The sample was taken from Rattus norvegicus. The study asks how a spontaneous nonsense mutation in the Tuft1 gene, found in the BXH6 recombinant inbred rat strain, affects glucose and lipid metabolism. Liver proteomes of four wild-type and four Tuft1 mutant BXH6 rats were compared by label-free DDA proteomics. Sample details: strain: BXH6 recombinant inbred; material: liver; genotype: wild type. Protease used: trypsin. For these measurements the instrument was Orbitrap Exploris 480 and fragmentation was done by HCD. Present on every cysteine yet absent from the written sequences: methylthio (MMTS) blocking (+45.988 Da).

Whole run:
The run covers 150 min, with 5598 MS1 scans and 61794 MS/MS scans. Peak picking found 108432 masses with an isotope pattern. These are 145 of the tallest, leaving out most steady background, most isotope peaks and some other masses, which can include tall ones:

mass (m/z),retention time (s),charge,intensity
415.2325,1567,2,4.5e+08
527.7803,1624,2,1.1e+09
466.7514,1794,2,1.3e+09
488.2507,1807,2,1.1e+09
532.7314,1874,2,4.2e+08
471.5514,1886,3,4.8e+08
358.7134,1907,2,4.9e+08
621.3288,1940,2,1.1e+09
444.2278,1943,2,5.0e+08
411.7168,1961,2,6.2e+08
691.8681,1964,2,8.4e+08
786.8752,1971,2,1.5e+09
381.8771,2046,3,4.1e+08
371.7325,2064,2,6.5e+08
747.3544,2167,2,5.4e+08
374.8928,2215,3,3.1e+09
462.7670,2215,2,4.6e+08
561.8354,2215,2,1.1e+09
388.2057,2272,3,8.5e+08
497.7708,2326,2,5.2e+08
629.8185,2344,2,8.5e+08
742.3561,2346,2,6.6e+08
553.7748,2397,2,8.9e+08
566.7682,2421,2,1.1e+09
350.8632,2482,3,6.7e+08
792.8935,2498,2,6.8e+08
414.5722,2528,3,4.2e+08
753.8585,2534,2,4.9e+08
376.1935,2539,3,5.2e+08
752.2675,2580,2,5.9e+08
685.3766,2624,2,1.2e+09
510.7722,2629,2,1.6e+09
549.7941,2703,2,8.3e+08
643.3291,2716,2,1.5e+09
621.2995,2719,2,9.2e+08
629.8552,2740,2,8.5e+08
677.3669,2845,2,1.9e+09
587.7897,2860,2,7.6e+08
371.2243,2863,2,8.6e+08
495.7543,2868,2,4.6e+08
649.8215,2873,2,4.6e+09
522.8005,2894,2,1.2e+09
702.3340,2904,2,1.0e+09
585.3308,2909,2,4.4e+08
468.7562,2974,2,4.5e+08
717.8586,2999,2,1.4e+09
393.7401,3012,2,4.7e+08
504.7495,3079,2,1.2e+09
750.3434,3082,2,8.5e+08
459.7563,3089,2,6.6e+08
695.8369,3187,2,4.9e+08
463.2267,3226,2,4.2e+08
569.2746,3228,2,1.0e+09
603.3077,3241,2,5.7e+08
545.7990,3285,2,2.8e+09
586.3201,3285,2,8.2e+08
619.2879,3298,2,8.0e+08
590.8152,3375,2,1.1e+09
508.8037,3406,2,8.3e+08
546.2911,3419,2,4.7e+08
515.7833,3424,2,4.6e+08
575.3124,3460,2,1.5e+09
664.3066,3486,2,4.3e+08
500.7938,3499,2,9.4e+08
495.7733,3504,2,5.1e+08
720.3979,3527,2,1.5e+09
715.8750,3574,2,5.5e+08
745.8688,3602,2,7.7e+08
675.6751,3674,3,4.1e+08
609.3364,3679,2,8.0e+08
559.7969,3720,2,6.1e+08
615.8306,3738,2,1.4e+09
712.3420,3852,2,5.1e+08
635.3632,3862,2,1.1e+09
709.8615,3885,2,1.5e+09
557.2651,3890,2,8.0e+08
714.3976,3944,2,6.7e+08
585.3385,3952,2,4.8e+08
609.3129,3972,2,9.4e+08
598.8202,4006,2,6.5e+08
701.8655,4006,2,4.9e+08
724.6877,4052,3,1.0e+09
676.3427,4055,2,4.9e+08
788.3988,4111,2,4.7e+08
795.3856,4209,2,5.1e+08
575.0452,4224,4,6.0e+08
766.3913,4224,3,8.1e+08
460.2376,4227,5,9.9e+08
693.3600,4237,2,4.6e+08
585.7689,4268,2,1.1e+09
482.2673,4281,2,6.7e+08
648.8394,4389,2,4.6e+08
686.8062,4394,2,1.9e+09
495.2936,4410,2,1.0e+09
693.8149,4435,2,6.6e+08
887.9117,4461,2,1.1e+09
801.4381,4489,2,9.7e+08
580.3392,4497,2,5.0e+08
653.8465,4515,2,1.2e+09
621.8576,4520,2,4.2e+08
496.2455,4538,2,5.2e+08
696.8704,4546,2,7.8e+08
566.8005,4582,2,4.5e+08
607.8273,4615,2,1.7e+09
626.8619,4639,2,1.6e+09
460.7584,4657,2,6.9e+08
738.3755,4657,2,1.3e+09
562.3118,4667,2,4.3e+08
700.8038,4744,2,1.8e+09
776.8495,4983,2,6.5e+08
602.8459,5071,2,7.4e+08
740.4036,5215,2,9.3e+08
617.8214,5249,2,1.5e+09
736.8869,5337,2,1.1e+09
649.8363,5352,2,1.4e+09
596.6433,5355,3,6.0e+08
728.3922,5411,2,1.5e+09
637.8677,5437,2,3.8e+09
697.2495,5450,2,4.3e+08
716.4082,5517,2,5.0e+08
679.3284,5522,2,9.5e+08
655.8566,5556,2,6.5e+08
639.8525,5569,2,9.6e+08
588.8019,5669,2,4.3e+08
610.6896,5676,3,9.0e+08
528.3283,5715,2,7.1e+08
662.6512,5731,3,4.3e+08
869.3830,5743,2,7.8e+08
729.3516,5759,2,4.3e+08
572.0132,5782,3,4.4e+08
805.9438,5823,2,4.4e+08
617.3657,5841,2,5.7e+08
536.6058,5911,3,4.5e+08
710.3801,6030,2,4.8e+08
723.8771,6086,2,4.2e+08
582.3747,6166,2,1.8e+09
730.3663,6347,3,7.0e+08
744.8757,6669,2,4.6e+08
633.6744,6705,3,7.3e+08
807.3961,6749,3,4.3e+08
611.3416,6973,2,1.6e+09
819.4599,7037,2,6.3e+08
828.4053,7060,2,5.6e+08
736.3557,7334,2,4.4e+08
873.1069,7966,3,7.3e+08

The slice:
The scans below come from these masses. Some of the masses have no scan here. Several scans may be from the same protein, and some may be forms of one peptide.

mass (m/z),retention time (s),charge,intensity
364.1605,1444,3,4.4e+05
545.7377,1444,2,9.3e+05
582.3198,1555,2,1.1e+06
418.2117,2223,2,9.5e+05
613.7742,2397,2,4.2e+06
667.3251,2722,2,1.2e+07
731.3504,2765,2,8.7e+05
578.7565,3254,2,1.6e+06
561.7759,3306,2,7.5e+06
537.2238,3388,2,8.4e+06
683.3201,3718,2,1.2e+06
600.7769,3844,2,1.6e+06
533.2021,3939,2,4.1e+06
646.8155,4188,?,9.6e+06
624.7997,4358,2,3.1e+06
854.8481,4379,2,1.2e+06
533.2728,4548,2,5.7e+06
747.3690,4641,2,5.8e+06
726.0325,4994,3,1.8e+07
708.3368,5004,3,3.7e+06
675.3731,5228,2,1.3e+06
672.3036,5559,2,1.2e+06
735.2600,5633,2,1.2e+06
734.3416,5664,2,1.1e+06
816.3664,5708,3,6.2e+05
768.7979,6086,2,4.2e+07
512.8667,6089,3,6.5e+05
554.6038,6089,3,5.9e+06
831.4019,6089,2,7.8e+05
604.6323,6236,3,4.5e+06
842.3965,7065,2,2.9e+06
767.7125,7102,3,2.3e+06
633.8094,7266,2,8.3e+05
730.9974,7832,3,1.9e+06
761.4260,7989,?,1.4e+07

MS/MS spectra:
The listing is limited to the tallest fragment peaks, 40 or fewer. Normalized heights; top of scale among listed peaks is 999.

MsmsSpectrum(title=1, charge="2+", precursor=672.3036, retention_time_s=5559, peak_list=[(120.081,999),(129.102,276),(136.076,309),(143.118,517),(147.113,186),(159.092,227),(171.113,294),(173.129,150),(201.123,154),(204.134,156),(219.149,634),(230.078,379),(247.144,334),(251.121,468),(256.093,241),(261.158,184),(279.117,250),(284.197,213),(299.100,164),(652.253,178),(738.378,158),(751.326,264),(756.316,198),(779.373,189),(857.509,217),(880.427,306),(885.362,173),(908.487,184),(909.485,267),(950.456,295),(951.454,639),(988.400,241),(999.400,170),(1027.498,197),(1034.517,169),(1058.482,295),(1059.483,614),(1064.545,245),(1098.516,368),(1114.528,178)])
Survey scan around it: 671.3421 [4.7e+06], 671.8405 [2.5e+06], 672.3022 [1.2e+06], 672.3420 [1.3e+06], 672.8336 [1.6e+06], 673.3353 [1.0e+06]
ID: NDSFTACIELGK
Assignment confidence: near certain, 99%
Source protein: Spectrin beta chain (Sptbn1, A6JQC5)
Fragment ions: 120.081 (Imm-F); 230.078 (b2); 880.427 (y8); 129.102 (y1-H2O); 1027.498 (y9); 779.373 (y7); 147.113 (y1); 1114.528 (y10); 299.100 (b3-H2O); 204.134 (y2)

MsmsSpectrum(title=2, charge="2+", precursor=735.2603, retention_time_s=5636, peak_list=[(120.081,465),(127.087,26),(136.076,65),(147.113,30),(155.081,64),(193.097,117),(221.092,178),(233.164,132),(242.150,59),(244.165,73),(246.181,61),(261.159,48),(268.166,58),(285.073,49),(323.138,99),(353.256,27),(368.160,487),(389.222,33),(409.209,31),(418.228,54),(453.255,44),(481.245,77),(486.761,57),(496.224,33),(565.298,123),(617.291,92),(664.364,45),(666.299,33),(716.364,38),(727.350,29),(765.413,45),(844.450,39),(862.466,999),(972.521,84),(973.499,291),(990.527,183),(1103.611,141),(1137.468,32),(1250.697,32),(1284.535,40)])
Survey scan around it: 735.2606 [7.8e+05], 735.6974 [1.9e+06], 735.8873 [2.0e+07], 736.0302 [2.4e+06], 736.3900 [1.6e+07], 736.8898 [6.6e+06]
ID: CYNCLDPVSSCK
Assignment confidence: toss-up, 60%
Source protein: CD59 glycoprotein (Cd59, P27274), if the peptide is right
Fragment ions: 136.076 (Imm-Y); 285.073 (a2); 666.299 (y6); 147.113 (y1)
Probably mixed in: GYFIQPTVFGDVK [z=2] - 221.092 (b2); 246.181 (y2); 368.160 (b3); 418.228 (y4); 481.245 (b4); 565.298 (y5); 664.364 (y6); 765.413 (y7); 862.466 (y8); 990.527 (y9); 1103.611 (y10)

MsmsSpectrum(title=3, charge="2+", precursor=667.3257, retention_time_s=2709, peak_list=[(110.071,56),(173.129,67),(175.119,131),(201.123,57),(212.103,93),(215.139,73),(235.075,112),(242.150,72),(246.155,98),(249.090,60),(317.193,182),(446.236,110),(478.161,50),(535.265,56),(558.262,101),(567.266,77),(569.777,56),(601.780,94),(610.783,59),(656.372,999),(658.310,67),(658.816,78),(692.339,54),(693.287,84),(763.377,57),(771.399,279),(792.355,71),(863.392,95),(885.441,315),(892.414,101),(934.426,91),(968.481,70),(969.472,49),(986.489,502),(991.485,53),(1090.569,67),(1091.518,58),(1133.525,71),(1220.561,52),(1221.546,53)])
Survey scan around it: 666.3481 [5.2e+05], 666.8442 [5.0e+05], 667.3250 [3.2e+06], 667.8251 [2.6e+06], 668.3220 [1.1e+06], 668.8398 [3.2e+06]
ID: LSM(ox)TNDPLEAAR
Assignment confidence: near certain, 99%
Source protein: Ornithine transcarbamylase, mitochondrial (Otc, P00481)
Fragment ions: 656.372 (y6); 986.489 (y9); 885.441 (y8); 771.399 (y7); 317.193 (y3); 175.119 (y1); 235.075 (int SM(ox)); 446.236 (y4); 558.262 (y10-H2O^2); 246.155 (y2); 601.780 (y11-H2O^2); 658.816 (prec-NH3^2); 567.266 (y10^2); 1133.525 (y10); 968.481 (y9-H2O); 173.129 (a2); 249.090 (int M(ox)T); 610.783 (y11^2); 201.123 (b2); 535.265 (y10-CH4SO^2); 1220.561 (y11); 478.161 (int M(ox)TND); 969.472 (y9-NH3)

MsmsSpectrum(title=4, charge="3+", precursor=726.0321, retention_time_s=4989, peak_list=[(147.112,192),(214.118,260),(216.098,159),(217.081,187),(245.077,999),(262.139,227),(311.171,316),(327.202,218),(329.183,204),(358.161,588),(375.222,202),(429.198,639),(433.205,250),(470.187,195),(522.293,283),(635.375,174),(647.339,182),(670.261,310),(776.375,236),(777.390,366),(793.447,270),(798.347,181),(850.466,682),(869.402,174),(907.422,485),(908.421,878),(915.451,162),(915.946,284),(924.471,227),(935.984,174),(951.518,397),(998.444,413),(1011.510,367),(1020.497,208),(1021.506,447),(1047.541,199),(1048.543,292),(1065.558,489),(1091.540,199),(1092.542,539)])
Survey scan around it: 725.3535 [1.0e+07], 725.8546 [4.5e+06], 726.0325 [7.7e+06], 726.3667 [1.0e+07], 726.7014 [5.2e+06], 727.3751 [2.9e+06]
ID: LSQPEDQAEINTGSALFIDK
Assignment confidence: near certain, 99%
Source protein: Serine protease inhibitor A3K (Serpina3k, P05545)
Fragment ions: 245.077 (int ED); 850.466 (y8); 1065.558 (y10); 998.444 (b9); 951.518 (y9); 311.171 (b3-H2O); 1048.543 (y10-NH3); 915.946 (y17-NH3^2); 522.293 (y4); 793.447 (y7); 262.139 (y2); 329.183 (b3); 375.222 (y3); 1047.541 (y10-H2O); 470.187 (int QPED); 147.112 (y1); 217.081 (int ED-CO); 635.375 (y5); 869.402 (b8); 915.451 (y17-H2O^2); 216.098 (int SQ)

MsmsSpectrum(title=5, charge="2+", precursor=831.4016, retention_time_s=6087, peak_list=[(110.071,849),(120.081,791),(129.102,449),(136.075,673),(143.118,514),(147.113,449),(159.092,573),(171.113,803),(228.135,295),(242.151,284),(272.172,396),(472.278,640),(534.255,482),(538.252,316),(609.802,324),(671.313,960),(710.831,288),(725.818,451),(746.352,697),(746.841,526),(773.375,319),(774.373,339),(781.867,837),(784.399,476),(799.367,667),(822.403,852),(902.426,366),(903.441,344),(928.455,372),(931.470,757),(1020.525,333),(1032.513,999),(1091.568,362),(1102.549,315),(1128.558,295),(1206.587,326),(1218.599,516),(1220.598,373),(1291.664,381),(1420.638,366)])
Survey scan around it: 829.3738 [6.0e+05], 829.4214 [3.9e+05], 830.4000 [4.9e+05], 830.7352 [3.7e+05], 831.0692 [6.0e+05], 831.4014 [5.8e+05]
ID: VAASDWTFLHCLPR
Assignment confidence: near certain, 99%
Source protein: Ornithine transcarbamylase, mitochondrial (Otc, P00481)
Fragment ions: 1032.513 (y8); 671.313 (y5); 822.403 (prec-H2O^2); 110.071 (Imm-H); 781.867 (y13^2); 171.113 (b2); 120.081 (Imm-F); 931.470 (y7); 746.352 (y12^2); 159.092 (Imm-W); 1218.599 (y9); 143.118 (a2); 534.255 (y4); 784.399 (y6); 272.172 (y2); 609.802 (y9^2); 1128.558 (b10); 710.831 (y11^2); 242.151 (b3)

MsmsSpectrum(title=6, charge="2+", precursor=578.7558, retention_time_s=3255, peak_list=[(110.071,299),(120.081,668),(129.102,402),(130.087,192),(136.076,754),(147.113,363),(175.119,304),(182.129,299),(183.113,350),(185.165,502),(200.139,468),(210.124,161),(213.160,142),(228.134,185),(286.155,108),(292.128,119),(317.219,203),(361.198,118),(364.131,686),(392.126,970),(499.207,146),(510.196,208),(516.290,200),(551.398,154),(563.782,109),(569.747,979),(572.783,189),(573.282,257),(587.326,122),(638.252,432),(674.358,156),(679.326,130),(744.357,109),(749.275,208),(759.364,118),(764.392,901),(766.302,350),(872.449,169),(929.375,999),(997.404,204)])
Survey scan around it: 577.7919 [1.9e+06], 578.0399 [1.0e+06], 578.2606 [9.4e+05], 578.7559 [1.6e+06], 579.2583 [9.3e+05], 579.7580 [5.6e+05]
ID: QVYQQCWR
Assignment confidence: near certain, 99%
Source protein: CD59 glycoprotein (Cd59, P27274)
Fragment ions: 929.375 (y6); 569.747 (prec-H2O^2); 136.076 (Imm-Y); 200.139 (a2); 638.252 (y4); 175.119 (y1); 510.196 (y3); 228.134 (b2); 210.124 (b2-H2O); 361.198 (y2)

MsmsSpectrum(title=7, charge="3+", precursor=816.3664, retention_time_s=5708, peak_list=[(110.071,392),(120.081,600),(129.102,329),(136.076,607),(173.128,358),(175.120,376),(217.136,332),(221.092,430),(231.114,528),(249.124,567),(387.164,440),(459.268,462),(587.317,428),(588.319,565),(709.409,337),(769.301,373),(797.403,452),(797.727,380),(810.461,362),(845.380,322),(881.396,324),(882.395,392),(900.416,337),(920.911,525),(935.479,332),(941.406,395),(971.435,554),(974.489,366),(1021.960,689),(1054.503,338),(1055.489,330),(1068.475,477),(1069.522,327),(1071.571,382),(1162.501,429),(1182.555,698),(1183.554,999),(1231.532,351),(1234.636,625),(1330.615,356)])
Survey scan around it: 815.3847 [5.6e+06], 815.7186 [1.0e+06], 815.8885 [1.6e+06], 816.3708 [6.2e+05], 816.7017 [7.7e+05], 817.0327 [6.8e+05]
ID: EFQTTDDQCVYNFTHLGVQR
Assignment confidence: very likely, 90%
Source protein: Alpha-1-acid glycoprotein (Orm1, P02764)
Fragment ions: 1021.960 (y17^2); 1234.636 (y10); 136.076 (Imm-Y); 120.081 (Imm-F); 249.124 (a2); 971.435 (y16^2); 920.911 (y15^2); 459.268 (y4); 387.164 (b3-H2O); 110.071 (Imm-H); 1071.571 (y9); 175.120 (y1); 810.461 (y7); 709.409 (y6)

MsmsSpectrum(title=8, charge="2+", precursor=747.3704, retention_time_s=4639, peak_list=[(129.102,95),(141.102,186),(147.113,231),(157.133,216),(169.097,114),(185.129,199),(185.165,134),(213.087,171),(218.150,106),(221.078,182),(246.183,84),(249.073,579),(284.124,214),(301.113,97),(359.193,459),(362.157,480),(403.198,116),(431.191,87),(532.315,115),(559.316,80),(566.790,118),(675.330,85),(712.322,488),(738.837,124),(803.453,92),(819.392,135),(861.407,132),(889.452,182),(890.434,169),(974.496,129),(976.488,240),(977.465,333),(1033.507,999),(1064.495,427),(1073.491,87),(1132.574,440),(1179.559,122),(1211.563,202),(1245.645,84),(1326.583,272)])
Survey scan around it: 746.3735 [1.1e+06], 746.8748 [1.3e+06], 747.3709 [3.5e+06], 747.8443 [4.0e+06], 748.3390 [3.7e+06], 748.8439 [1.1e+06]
ID: VCIVGSGNWGSAVAK
Assignment confidence: near certain, 99%
Source protein: Glycerol-3-phosphate dehydrogenase [NAD(+)] (Gpd1l, D3ZAP9)
Fragment ions: 1033.507 (y11); 249.073 (b2); 362.157 (b3); 1132.574 (y12); 976.488 (y10); 147.113 (y1); 889.452 (y9); 221.078 (a2); 566.790 (y12^2); 532.315 (y6); 218.150 (y2); 129.102 (y1-H2O)

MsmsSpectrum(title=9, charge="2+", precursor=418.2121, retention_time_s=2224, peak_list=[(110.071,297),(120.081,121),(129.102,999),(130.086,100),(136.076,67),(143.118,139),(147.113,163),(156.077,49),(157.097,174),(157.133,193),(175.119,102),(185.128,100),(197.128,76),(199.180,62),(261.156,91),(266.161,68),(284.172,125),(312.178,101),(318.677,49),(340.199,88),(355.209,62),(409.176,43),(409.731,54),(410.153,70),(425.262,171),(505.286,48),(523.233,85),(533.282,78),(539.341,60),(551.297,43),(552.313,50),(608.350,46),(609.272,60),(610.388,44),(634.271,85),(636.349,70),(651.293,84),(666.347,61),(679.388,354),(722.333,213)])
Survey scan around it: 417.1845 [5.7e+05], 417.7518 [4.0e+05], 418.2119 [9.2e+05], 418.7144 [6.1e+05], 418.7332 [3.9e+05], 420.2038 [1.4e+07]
ID: IAQLCNK
Assignment confidence: near certain, 99%
Source protein: Trifunctional purine biosynthetic protein adenosine-3 (Gart, A6JLG8)
Fragment ions: 129.102 (y1-H2O); 722.333 (y6); 157.133 (a2); 147.113 (y1); 185.128 (b2); 130.086 (y1-NH3); 261.156 (y2); 523.233 (y4); 634.271 (y5-NH3); 651.293 (y5); 410.153 (y3)

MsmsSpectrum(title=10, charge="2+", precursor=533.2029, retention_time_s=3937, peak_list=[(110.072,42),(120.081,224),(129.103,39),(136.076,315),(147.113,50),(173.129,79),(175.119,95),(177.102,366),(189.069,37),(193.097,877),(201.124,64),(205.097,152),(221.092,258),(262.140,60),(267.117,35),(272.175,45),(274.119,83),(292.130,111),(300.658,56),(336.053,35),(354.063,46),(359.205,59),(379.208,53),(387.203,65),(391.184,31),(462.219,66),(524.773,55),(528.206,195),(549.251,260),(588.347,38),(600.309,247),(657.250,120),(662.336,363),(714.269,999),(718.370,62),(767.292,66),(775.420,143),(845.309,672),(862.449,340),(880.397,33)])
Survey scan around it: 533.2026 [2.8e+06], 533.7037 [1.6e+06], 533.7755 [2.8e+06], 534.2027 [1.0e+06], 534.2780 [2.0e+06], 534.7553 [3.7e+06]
ID: GYMGECGFR
Assignment confidence: near certain, 99%
Source protein: Alanine aminotransferase 1 (Gpt, P25409)
Fragment ions: 714.269 (y6); 193.097 (a2); 845.309 (y7); 177.102 (int GF-CO); 136.076 (Imm-Y); 221.092 (b2); 120.081 (Imm-F); 528.206 (y4); 205.097 (int GF); 657.250 (y5); 175.119 (y1); 379.208 (y3); 189.069 (int MG)

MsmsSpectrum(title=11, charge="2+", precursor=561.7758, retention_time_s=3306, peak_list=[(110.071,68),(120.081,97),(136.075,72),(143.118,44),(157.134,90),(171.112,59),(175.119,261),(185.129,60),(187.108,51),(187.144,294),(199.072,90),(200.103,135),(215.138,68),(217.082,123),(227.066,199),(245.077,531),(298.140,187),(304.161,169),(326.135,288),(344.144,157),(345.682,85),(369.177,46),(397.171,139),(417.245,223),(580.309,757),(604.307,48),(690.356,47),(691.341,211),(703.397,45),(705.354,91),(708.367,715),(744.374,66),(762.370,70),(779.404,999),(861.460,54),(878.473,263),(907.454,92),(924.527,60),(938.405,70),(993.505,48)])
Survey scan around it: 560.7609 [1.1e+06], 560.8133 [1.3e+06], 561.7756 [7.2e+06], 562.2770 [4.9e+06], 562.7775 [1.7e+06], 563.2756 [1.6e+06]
ID: EDVAQYIER
Assignment confidence: near certain, 99%
Source protein: Alanine aminotransferase 1 (Gpt, P25409)
Fragment ions: 779.404 (y6); 580.309 (y4); 708.367 (y5); 245.077 (b2); 326.135 (b3-H2O); 878.473 (y7); 175.119 (y1); 417.245 (y3); 691.341 (y5-NH3); 227.066 (b2-H2O); 304.161 (y2); 344.144 (b3); 397.171 (b4-H2O); 200.103 (int AQ); 217.082 (a2); 345.682 (y5-H2O^2); 136.075 (Imm-Y); 171.112 (int VA); 993.505 (y8); 690.356 (y5-H2O); 143.118 (int VA-CO)

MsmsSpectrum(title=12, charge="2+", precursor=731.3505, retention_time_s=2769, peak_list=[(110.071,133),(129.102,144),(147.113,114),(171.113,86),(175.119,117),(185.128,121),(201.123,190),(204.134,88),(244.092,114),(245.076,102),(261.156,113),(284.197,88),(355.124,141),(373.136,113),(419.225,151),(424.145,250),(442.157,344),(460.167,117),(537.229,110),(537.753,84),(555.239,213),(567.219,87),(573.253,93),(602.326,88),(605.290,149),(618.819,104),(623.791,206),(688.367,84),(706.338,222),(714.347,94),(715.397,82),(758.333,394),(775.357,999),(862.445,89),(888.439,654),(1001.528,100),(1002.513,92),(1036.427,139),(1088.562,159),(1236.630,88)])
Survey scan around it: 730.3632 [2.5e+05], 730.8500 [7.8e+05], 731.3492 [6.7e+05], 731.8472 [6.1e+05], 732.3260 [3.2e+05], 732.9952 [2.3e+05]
ID: QSNMLGWQQQGGK
Assignment confidence: near certain, 99%
Source protein: RCG33045 (rCG_33045, A6HL39)
Fragment ions: 888.439 (y8); 623.791 (y11^2); 129.102 (y1-H2O); 147.113 (y1); 261.156 (y3); 1001.528 (y9); 204.134 (y2)

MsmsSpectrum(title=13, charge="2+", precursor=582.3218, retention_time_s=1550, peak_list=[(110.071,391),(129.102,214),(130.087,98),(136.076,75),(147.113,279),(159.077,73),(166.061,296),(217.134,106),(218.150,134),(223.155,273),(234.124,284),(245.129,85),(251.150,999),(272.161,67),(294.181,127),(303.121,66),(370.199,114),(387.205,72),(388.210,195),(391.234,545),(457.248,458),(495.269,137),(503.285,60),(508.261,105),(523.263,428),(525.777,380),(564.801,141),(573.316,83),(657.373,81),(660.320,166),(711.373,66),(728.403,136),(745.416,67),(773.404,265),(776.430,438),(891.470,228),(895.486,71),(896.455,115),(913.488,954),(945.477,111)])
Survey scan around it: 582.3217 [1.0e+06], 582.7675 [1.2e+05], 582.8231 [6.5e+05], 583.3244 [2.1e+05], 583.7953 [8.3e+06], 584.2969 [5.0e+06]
ID: LHHGTNIPFK
Assignment confidence: near certain, 99%
Source protein: Ragulator complex protein LAMTOR4 (Lamtor4, D4AD29)
Fragment ions: 251.150 (b2); 913.488 (y8); 391.234 (y3); 457.248 (y8^2); 776.430 (y7); 110.071 (Imm-H); 525.777 (y9^2); 147.113 (y1); 223.155 (a2); 773.404 (b7); 129.102 (y1-H2O); 388.210 (b3); 660.320 (b6); 294.181 (y2); 896.455 (y8-NH3); 370.199 (b3-H2O); 217.134 (int PF-CO); 130.087 (y1-NH3); 245.129 (int PF); 573.316 (prec-H2O^2); 159.077 (int GT); 387.205 (b7^2); 895.486 (y8-H2O)

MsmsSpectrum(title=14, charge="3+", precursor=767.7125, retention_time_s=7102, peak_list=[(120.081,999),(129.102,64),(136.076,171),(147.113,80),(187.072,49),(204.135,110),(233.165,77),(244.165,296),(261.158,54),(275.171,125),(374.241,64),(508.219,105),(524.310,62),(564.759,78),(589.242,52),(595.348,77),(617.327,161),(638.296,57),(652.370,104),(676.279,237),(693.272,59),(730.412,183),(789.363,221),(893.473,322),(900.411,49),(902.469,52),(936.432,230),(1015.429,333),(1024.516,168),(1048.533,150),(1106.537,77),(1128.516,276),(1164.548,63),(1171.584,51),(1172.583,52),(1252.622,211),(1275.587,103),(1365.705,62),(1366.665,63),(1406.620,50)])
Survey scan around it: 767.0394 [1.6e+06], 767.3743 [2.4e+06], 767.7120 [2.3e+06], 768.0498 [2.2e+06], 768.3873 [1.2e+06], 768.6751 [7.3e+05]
ID: IPEALAGPPSDFGLFLSDDDPK
Assignment confidence: near certain, 99%
Source protein: Talin 1 (Tln1, G3V852)
Fragment ions: 120.081 (Imm-F); 244.165 (y2); 676.279 (y6); 936.432 (y8); 789.363 (y7); 1252.622 (b13); 1048.533 (b11); 652.370 (b7); 147.113 (y1); 233.165 (int LF-CO); 1106.537 (y10); 595.348 (b6); 129.102 (y1-H2O); 1365.705 (b14); 524.310 (b5); 261.158 (int LF); 589.242 (y5)

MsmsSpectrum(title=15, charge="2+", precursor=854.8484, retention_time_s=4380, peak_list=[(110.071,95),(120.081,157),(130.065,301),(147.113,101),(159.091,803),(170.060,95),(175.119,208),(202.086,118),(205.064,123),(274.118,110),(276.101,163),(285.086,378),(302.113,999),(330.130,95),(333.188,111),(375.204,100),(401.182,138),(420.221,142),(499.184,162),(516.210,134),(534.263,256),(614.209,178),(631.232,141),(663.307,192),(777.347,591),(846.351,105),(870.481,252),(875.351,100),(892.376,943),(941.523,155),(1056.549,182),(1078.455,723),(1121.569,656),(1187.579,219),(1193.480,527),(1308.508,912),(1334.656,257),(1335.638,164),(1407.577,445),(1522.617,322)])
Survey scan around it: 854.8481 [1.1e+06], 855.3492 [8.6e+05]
ID: WDVDDWDNENSSAR
Assignment confidence: near certain, 99%
Source protein: Spectrin beta chain (Sptbn1, A6JQC5)
Fragment ions: 302.113 (b2); 892.376 (y8); 1308.508 (y11); 159.091 (Imm-W); 1078.455 (y9); 777.347 (y7); 1193.480 (y10); 1407.577 (y12); 1522.617 (y13); 534.263 (y5); 175.119 (y1); 663.307 (y6); 420.221 (y4); 631.232 (b5); 401.182 (b3); 516.210 (b4); 333.188 (y3); 274.118 (a2); 875.351 (y8-NH3); 330.130 (int DVD)

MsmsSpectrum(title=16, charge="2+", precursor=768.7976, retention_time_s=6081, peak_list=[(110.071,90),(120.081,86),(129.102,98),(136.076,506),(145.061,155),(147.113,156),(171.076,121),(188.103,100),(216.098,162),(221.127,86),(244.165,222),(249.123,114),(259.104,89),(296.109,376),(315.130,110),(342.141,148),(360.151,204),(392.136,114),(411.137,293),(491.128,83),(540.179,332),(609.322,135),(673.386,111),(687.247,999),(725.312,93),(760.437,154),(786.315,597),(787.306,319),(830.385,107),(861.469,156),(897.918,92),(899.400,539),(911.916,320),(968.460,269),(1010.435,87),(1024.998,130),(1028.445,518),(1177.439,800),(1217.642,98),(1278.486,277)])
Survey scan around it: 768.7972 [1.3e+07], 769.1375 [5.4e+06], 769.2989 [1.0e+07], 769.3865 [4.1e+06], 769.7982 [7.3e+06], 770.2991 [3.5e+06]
ID: GSNTCELVFEDCK
Assignment confidence: near certain, 99%
Source protein: Isovaleryl-CoA dehydrogenase, mitochondrial (Ivd, P12007)
Fragment ions: 687.247 (y5); 1177.439 (y9); 786.315 (y6); 899.400 (y7); 1028.445 (y8); 296.109 (y2); 540.179 (y4); 411.137 (y3); 1278.486 (y10); 360.151 (b4); 216.098 (int NT); 147.113 (y1); 145.061 (b2); 342.141 (b4-H2O); 188.103 (int NT-CO); 129.102 (y1-H2O); 259.104 (b3); 1010.435 (y8-H2O); 120.081 (Imm-F)

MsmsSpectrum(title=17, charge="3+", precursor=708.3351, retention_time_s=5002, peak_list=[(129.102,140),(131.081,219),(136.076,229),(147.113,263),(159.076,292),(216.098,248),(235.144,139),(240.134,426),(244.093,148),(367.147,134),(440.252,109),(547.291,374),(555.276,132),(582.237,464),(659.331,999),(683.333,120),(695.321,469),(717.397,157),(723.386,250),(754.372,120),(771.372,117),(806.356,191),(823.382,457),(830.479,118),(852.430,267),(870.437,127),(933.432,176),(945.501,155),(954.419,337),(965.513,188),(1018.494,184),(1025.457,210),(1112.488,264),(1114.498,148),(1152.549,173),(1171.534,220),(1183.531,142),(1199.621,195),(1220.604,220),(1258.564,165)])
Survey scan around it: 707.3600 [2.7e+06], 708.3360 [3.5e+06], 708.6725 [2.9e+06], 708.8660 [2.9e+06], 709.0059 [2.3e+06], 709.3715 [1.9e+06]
ID: ASVPTIQDQASAMQLSQCAK
Assignment confidence: near certain, 99%
Source protein: Talin 1 (Tln1, G3V852)
Fragment ions: 695.321 (y6); 582.237 (y5); 823.382 (y7); 240.134 (b3-H2O); 954.419 (y8); 159.076 (b2); 1112.488 (y10); 147.113 (y1); 216.098 (int SQ); 131.081 (a2); 1025.457 (y9); 806.356 (y7-NH3); 933.432 (y17^2); 1152.549 (b12-NH3); 244.093 (int QD); 1183.531 (y11); 129.102 (y1-H2O); 367.147 (y3); 555.276 (int PTIQD); 683.333 (int PTIQDQ); 440.252 (int PTIQ)

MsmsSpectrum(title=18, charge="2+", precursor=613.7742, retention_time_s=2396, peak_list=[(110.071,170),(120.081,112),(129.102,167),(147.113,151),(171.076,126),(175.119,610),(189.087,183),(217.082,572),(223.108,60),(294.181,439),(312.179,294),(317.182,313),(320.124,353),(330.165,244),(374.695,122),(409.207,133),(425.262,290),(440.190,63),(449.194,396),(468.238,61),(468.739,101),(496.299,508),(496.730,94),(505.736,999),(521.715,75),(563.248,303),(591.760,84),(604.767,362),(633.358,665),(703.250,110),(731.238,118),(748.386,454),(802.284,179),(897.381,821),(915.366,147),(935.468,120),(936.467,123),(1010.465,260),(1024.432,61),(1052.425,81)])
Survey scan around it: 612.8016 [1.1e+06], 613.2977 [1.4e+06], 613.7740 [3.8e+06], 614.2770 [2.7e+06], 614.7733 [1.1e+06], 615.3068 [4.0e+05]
ID: TDLCDHALHR
Assignment confidence: near certain, 99%
Source protein: Canopy 2 homolog (Zebrafish) (Cnpy2, A0A8I6APW9)
Fragment ions: 505.736 (y8^2); 897.381 (y7); 633.358 (y5); 175.119 (y1); 217.082 (b2); 496.299 (y4); 748.386 (y6); 449.194 (y7^2); 604.767 (prec-H2O^2); 317.182 (y5^2); 563.248 (y9^2); 312.179 (y2); 425.262 (y3); 1010.465 (y8); 330.165 (b3); 189.087 (a2); 802.284 (b7); 110.071 (Imm-H); 915.366 (b8); 374.695 (y6^2); 496.730 (y8-H2O^2); 1052.425 (b9); 440.190 (y7-H2O^2); 1024.432 (a9)

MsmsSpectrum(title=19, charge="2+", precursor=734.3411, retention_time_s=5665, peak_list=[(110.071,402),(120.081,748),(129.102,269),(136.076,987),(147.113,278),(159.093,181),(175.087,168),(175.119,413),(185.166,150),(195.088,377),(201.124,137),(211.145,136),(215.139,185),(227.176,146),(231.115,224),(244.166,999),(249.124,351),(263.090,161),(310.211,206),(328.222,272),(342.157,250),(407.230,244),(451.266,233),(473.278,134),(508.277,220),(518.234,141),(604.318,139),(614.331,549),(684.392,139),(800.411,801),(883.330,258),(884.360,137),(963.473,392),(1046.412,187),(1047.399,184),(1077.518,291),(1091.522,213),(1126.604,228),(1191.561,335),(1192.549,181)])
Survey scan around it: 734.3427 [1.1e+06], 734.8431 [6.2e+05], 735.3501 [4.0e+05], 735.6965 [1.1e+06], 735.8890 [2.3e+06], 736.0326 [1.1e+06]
ID: EFNNYWYYLR
Assignment confidence: near certain, 99%
Source protein: Transmembrane protein 176A (Tmem176a, Q4G068)
Fragment ions: 136.076 (Imm-Y); 800.411 (y5); 120.081 (Imm-F); 614.331 (y4); 175.119 (y1); 963.473 (y6); 249.124 (a2); 1191.561 (y8); 1077.518 (y7); 451.266 (y3); 159.093 (Imm-W)

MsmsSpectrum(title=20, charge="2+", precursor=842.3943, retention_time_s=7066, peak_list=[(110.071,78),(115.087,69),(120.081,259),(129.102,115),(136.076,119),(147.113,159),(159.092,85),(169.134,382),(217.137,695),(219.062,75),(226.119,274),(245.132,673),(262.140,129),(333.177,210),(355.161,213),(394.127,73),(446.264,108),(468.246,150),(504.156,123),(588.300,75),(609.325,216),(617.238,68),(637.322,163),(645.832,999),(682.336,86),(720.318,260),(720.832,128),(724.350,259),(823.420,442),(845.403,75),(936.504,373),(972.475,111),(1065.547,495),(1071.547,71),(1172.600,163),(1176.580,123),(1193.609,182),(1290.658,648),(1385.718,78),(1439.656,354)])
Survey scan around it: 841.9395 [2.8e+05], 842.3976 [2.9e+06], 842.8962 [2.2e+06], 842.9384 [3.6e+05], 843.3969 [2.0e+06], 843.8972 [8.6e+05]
ID: LMCPQEIVDYIADK
Assignment confidence: near certain, 99%
Source protein: Acyl carrier protein (Ndufab1, A6I8V9)
Fragment ions: 645.832 (y11^2); 217.137 (a2); 245.132 (b2); 1290.658 (y11); 1065.547 (y9); 823.420 (y7); 936.504 (y8); 1439.656 (y12); 226.119 (int PQ); 724.350 (y6); 609.325 (y5); 355.161 (int PQE); 333.177 (y3); 1193.609 (y10); 637.322 (y11-NH3^2); 147.113 (y1); 468.246 (int PQEI); 262.140 (y2); 1176.580 (y10-NH3); 504.156 (int CPQE); 136.076 (Imm-Y); 129.102 (y1-H2O); 446.264 (y4); 588.300 (y10-H2O^2); 394.127 (b3)

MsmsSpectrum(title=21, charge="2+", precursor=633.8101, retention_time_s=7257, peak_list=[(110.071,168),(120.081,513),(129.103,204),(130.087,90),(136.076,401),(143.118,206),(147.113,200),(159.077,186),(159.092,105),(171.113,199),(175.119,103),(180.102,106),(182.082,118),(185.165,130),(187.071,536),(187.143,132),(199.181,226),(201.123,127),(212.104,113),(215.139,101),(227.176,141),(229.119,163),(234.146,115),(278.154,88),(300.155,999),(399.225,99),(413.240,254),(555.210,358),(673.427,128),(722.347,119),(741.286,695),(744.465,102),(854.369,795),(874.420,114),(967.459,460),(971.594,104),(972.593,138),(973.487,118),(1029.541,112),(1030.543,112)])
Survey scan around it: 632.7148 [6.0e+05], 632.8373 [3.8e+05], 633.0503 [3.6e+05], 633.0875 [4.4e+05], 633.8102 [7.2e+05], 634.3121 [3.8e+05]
ID: DALLLWCQMK
Assignment confidence: near certain, 99%
Source protein: Spectrin beta chain (Sptbn1, A6JQC5)
Fragment ions: 300.155 (b3); 854.369 (y6); 741.286 (y5); 187.071 (b2); 967.459 (y7); 555.210 (y4); 413.240 (b4); 199.181 (int LL-CO); 129.103 (y1-H2O); 147.113 (y1); 159.077 (a2); 227.176 (int LL); 159.092 (Imm-W); 130.087 (y1-NH3); 278.154 (y2)

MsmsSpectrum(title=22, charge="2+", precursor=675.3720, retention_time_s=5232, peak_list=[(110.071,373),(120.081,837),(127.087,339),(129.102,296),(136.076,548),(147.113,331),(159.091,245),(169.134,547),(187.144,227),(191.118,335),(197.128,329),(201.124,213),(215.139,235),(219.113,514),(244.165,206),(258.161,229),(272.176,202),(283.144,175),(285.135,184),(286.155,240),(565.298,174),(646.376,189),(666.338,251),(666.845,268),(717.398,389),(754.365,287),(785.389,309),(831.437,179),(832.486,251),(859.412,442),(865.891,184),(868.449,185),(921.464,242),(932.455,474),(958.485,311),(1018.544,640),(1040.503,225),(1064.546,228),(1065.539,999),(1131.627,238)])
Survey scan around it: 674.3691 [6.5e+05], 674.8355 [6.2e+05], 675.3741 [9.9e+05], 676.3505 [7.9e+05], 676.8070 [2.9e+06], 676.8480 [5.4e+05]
ID: AFLGESVSALDIK
Assignment confidence: very likely, 90%
Source protein: Collagen type VI alpha 6 chain (Col6a6, D3ZL10)
Fragment ions: 120.081 (Imm-F); 1018.544 (y10); 219.113 (b2); 191.118 (a2); 147.113 (y1); 129.102 (y1-H2O); 832.486 (y8); 1131.627 (y11); 646.376 (y6)

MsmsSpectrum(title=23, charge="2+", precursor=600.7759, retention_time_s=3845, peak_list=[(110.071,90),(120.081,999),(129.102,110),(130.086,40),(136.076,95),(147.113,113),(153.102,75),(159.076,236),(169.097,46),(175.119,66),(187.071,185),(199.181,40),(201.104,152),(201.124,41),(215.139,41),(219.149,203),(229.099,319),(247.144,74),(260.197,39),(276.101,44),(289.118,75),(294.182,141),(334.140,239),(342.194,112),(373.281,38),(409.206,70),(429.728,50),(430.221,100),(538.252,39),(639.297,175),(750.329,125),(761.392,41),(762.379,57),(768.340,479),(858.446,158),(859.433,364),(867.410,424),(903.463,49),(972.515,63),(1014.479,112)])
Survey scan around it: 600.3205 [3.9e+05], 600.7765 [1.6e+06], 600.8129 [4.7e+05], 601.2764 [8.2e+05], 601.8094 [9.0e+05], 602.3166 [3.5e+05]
ID: DAFVETEDFK
Assignment confidence: near certain, 99%
Source protein: Sphingomyelin phosphodiesterase 2 (Smpd2, Q9ET64)
Fragment ions: 120.081 (Imm-F); 768.340 (y6); 867.410 (y7); 334.140 (b3); 159.076 (a2); 219.149 (int FV-CO); 187.071 (b2); 639.297 (y5); 294.182 (y2); 750.329 (y6-H2O); 147.113 (y1); 1014.479 (y8); 129.102 (y1-H2O); 247.144 (int FV); 409.206 (y3); 130.086 (y1-NH3); 538.252 (y4)

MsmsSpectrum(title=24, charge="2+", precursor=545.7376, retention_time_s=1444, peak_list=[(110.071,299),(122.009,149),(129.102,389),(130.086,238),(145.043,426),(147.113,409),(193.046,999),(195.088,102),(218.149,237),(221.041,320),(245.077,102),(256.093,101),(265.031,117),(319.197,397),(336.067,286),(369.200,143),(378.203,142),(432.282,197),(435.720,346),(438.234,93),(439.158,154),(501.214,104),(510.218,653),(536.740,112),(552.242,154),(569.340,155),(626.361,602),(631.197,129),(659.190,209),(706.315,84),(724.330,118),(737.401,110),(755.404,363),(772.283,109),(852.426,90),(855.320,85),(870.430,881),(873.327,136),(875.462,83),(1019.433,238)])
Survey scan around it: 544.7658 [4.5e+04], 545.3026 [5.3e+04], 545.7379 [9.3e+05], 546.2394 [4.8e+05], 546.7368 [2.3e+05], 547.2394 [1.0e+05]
ID: ACDEGHITAK
Assignment confidence: near certain, 99%
Source protein: Isovaleryl-CoA dehydrogenase, mitochondrial (Ivd, P12007)
Fragment ions: 193.046 (a2); 870.430 (y8); 510.218 (y9^2); 626.361 (y6); 147.113 (y1); 319.197 (y3); 129.102 (y1-H2O); 755.404 (y7); 435.720 (y8^2); 221.041 (b2); 110.071 (Imm-H); 336.067 (b3); 130.086 (y1-NH3); 1019.433 (y9); 218.149 (y2); 659.190 (b6); 432.282 (y4); 569.340 (y5); 439.158 (int DEGH); 369.200 (y7-H2O^2); 378.203 (y7^2); 873.327 (b8); 631.197 (a6); 265.031 (int CD); 737.401 (y7-H2O); 501.214 (y9-H2O^2); 245.077 (int DE); 195.088 (int GH); 852.426 (y8-H2O); 855.320 (b8-H2O)

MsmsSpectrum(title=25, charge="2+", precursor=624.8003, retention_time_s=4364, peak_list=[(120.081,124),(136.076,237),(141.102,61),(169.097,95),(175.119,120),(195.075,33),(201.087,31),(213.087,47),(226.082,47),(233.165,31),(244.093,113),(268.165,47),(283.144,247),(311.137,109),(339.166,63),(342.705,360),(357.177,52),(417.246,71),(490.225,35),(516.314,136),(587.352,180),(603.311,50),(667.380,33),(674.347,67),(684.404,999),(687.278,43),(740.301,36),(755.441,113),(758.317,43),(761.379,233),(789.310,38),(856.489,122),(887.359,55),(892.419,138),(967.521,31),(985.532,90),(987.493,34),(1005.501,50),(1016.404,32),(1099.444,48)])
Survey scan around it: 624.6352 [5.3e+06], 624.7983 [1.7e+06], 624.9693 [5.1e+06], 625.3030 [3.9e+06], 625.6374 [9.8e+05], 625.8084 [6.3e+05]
ID: ENLMSALDEAR
Assignment confidence: near certain, 99%
Source protein: Trifunctional purine biosynthetic protein adenosine-3 (Gart, A6JLG8)
Fragment ions: 761.379 (y7); 892.419 (y8); 175.119 (y1); 244.093 (b2); 674.347 (y6); 339.166 (b3-H2O); 357.177 (b3); 1005.501 (y9); 603.311 (y5); 226.082 (b2-H2O); 490.225 (y4); 987.493 (y9-H2O)
Probably mixed in: YFAGTM(ox)AEETAPAVLER [z=3] - 311.137 (b2); 417.246 (y3); 516.314 (y4); 587.352 (y5); 684.404 (y6); 687.278 (b6); 755.441 (y7); 758.317 (b7); 856.489 (y8); 887.359 (b8); 985.532 (y9); 1016.404 (b9)

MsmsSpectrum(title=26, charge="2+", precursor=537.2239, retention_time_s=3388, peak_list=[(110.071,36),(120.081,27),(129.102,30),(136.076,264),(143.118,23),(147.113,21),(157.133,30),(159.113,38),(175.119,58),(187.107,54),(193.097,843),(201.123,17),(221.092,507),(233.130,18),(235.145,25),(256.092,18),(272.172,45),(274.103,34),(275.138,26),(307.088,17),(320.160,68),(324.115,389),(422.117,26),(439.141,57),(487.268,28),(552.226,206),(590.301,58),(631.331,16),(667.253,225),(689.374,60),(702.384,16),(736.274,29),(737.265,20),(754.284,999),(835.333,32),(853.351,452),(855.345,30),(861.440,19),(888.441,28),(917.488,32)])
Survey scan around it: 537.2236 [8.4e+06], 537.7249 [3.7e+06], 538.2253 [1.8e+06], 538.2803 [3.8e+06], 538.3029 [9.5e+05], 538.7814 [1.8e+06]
ID: GYVSDIDCR
Assignment confidence: near certain, 99%
Source protein: Glutamate--cysteine ligase catalytic subunit (Gclc, P19468)
Fragment ions: 754.284 (y6); 193.097 (a2); 221.092 (b2); 853.351 (y7); 324.115 (y2); 136.076 (Imm-Y); 667.253 (y5); 552.226 (y4); 320.160 (b3); 175.119 (y1); 439.141 (y3); 187.107 (int VS); 159.113 (int VS-CO); 736.274 (y6-H2O); 422.117 (y3-NH3); 737.265 (y6-NH3); 307.088 (y2-NH3)

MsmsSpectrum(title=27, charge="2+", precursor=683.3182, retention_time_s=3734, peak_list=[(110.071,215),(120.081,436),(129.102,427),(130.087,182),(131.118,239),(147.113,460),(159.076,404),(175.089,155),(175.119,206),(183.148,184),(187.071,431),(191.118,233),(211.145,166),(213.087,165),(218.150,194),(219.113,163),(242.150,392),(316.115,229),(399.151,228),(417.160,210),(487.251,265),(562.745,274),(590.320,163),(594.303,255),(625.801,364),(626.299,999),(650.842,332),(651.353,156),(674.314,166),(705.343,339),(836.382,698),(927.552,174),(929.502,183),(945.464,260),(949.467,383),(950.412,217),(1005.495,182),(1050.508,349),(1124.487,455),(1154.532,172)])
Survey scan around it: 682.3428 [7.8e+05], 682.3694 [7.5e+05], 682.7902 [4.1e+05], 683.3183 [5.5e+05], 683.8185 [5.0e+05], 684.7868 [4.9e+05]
ID: DAETLMDENSLK
Assignment confidence: near certain, 99%
Source protein: Nostrin (Nostrin, Q5I0D6)
Fragment ions: 836.382 (y7); 147.113 (y1); 187.071 (b2); 129.102 (y1-H2O); 159.076 (a2); 949.467 (y8); 625.801 (y11^2); 1050.508 (y9); 705.343 (y6); 316.115 (b3); 399.151 (b4-H2O); 417.160 (b4); 130.087 (y1-NH3); 674.314 (prec-H2O^2); 590.320 (y5)

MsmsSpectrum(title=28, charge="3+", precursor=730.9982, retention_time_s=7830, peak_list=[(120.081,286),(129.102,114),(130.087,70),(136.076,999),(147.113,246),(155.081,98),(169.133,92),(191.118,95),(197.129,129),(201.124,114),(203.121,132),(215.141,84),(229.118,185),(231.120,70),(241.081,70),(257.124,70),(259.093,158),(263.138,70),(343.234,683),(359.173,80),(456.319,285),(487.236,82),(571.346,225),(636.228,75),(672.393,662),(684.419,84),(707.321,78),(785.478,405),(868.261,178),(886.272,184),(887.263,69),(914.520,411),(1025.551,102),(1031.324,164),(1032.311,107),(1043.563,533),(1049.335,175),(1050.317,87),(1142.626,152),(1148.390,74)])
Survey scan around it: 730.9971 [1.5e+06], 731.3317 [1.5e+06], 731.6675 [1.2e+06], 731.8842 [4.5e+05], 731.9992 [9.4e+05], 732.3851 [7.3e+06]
ID: MVQQCCTYVEEITDLPVK
Assignment confidence: near certain, 99%
Source protein: 26S proteasome non-ATPase regulatory subunit 12 (Psmd12, Q5XIC6)
Fragment ions: 136.076 (Imm-Y); 343.234 (y3); 672.393 (y6); 1043.563 (y9); 914.520 (y8); 785.478 (y7); 456.319 (y4); 147.113 (y1); 571.346 (y5); 229.118 (int VE); 886.272 (b7); 868.261 (b7-H2O); 1049.335 (b8); 1031.324 (b8-H2O); 259.093 (int EE); 1142.626 (y10); 203.121 (a2); 197.129 (int PV); 129.102 (y1-H2O); 201.124 (int VE-CO); 1032.311 (b8-NH3); 1025.551 (y9-H2O); 169.133 (int PV-CO); 215.141 (int IT); 487.236 (b4); 359.173 (b3); 636.228 (b5); 1148.390 (b9); 257.124 (int QQ); 241.081 (int EE-H2O); 263.138 (int YV); 130.087 (y1-NH3); 231.120 (b2)

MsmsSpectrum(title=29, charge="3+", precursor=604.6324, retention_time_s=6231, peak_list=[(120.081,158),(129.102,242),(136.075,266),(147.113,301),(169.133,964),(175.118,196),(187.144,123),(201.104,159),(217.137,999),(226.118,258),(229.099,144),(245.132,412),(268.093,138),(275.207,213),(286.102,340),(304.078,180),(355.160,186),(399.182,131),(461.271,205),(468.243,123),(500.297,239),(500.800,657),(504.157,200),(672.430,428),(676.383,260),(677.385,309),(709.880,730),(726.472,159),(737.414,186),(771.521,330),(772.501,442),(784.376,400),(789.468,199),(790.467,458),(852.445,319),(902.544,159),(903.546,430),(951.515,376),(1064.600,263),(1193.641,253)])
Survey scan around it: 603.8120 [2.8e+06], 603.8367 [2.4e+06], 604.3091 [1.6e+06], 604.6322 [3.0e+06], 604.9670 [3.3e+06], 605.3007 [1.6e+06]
Relative to scan 20, this peptide measures about 128.10 Da heavier. Recurring here: that scan's b2 and y1. Moved by the same mass: scan 20's y3 to 461.271 (y4 here), y5 to 737.414 (y6 here), y6 to 852.445 (y7 here), y7 to 951.515 (y8 here), y8 to 1064.600 (y9 here).
ID: LMCPQEIVDYIADKK
Assignment confidence: near certain, 99%
Source protein: Acyl carrier protein (Ndufab1, A6I8V9)
Fragment ions: 217.137 (a2); 709.880 (y12^2); 245.132 (b2); 784.376 (y13^2); 951.515 (y8); 852.445 (y7); 147.113 (y1); 136.075 (Imm-Y); 1064.600 (y9); 1193.641 (y10); 129.102 (y1-H2O); 275.207 (y2); 461.271 (y4); 504.157 (int CPQE); 355.160 (int PQE); 737.414 (y6); 468.243 (int PQEI)

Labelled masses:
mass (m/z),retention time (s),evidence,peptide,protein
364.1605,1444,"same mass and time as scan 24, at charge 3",ACDEGHITAK,Ivd
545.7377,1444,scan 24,ACDEGHITAK,Ivd
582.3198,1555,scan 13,LHHGTNIPFK,Lamtor4
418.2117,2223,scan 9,IAQLCNK,Gart
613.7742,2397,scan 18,TDLCDHALHR,Cnpy2
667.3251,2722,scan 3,LSM(ox)TNDPLEAAR,Otc
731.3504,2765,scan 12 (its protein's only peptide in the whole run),QSNMLGWQQQGGK,RCG33045 (A6HL39) (rests on one peptide)
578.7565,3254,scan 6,QVYQQCWR,Cd59
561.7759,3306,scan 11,EDVAQYIER,Gpt
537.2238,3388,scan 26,GYVSDIDCR,Gclc
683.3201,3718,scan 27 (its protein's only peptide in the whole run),DAETLMDENSLK,Nostrin (rests on one peptide)
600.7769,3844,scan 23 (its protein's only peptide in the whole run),DAFVETEDFK,Smpd2 (rests on one peptide)
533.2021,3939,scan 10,GYMGECGFR,Gpt
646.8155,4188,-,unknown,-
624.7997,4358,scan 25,ENLMSALDEAR,Gart
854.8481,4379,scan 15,WDVDDWDNENSSAR,Sptbn1
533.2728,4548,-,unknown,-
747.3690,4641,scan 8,VCIVGSGNWGSAVAK,Gpd1l
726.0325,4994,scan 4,LSQPEDQAEINTGSALFIDK,Serpina3k
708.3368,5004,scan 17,ASVPTIQDQASAMQLSQCAK,Tln1
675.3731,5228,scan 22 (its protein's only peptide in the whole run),AFLGESVSALDIK,Col6a6 (rests on one peptide)
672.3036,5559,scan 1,NDSFTACIELGK,Sptbn1
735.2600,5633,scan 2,CYNCLDPVSSCK (uncertain),"Cd59, if the peptide is right"
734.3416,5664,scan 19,EFNNYWYYLR,Tmem176a
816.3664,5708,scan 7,EFQTTDDQCVYNFTHLGVQR,Orm1
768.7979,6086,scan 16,GSNTCELVFEDCK,Ivd
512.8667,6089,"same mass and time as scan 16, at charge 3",GSNTCELVFEDCK,Ivd
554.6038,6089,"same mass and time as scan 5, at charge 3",VAASDWTFLHCLPR,Otc
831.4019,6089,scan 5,VAASDWTFLHCLPR,Otc
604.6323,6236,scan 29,LMCPQEIVDYIADKK,Ndufab1
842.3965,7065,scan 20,LMCPQEIVDYIADK,Ndufab1
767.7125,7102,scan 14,IPEALAGPPSDFGLFLSDDDPK,Tln1
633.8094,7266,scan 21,DALLLWCQMK,Sptbn1
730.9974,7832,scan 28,MVQQCCTYVEEITDLPVK,Psmd12
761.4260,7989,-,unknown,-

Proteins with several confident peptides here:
- Scans 1, 15 and 21: 3 peptides of Spectrin beta chain (Sptbn1, A6JQC5). These scans cover residues 25-38, 177-186 and 1964-1975 of its 2363 residues.
- Scans 3 and 5: 2 peptides of Ornithine transcarbamylase, mitochondrial (Otc, P00481). These scans cover residues 244-255 and 293-306 of its 354 residues.
- Scans 9 and 25: 2 peptides of Trifunctional purine biosynthetic protein adenosine-3 (Gart, A6JLG8). These scans cover residues 394-404 and 502-508 of its 1010 residues.
- Scans 10 and 11: 2 peptides of Alanine aminotransferase 1 (Gpt, P25409). These scans cover residues 134-142 and 315-323 of its 496 residues.
- Scans 14 and 17: 2 peptides of Talin 1 (Tln1, G3V852). These scans cover residues 36-57 and 1055-1074 of its 2590 residues.
- Scans 16 and 24: 2 peptides of Isovaleryl-CoA dehydrogenase, mitochondrial (Ivd, P12007). These scans cover residues 248-260 and 347-356 of its 424 residues.
- Scans 20 and 29: 2 peptides of Acyl carrier protein (Ndufab1, A6I8V9). These scans cover residues 138-152 of its 156 residues.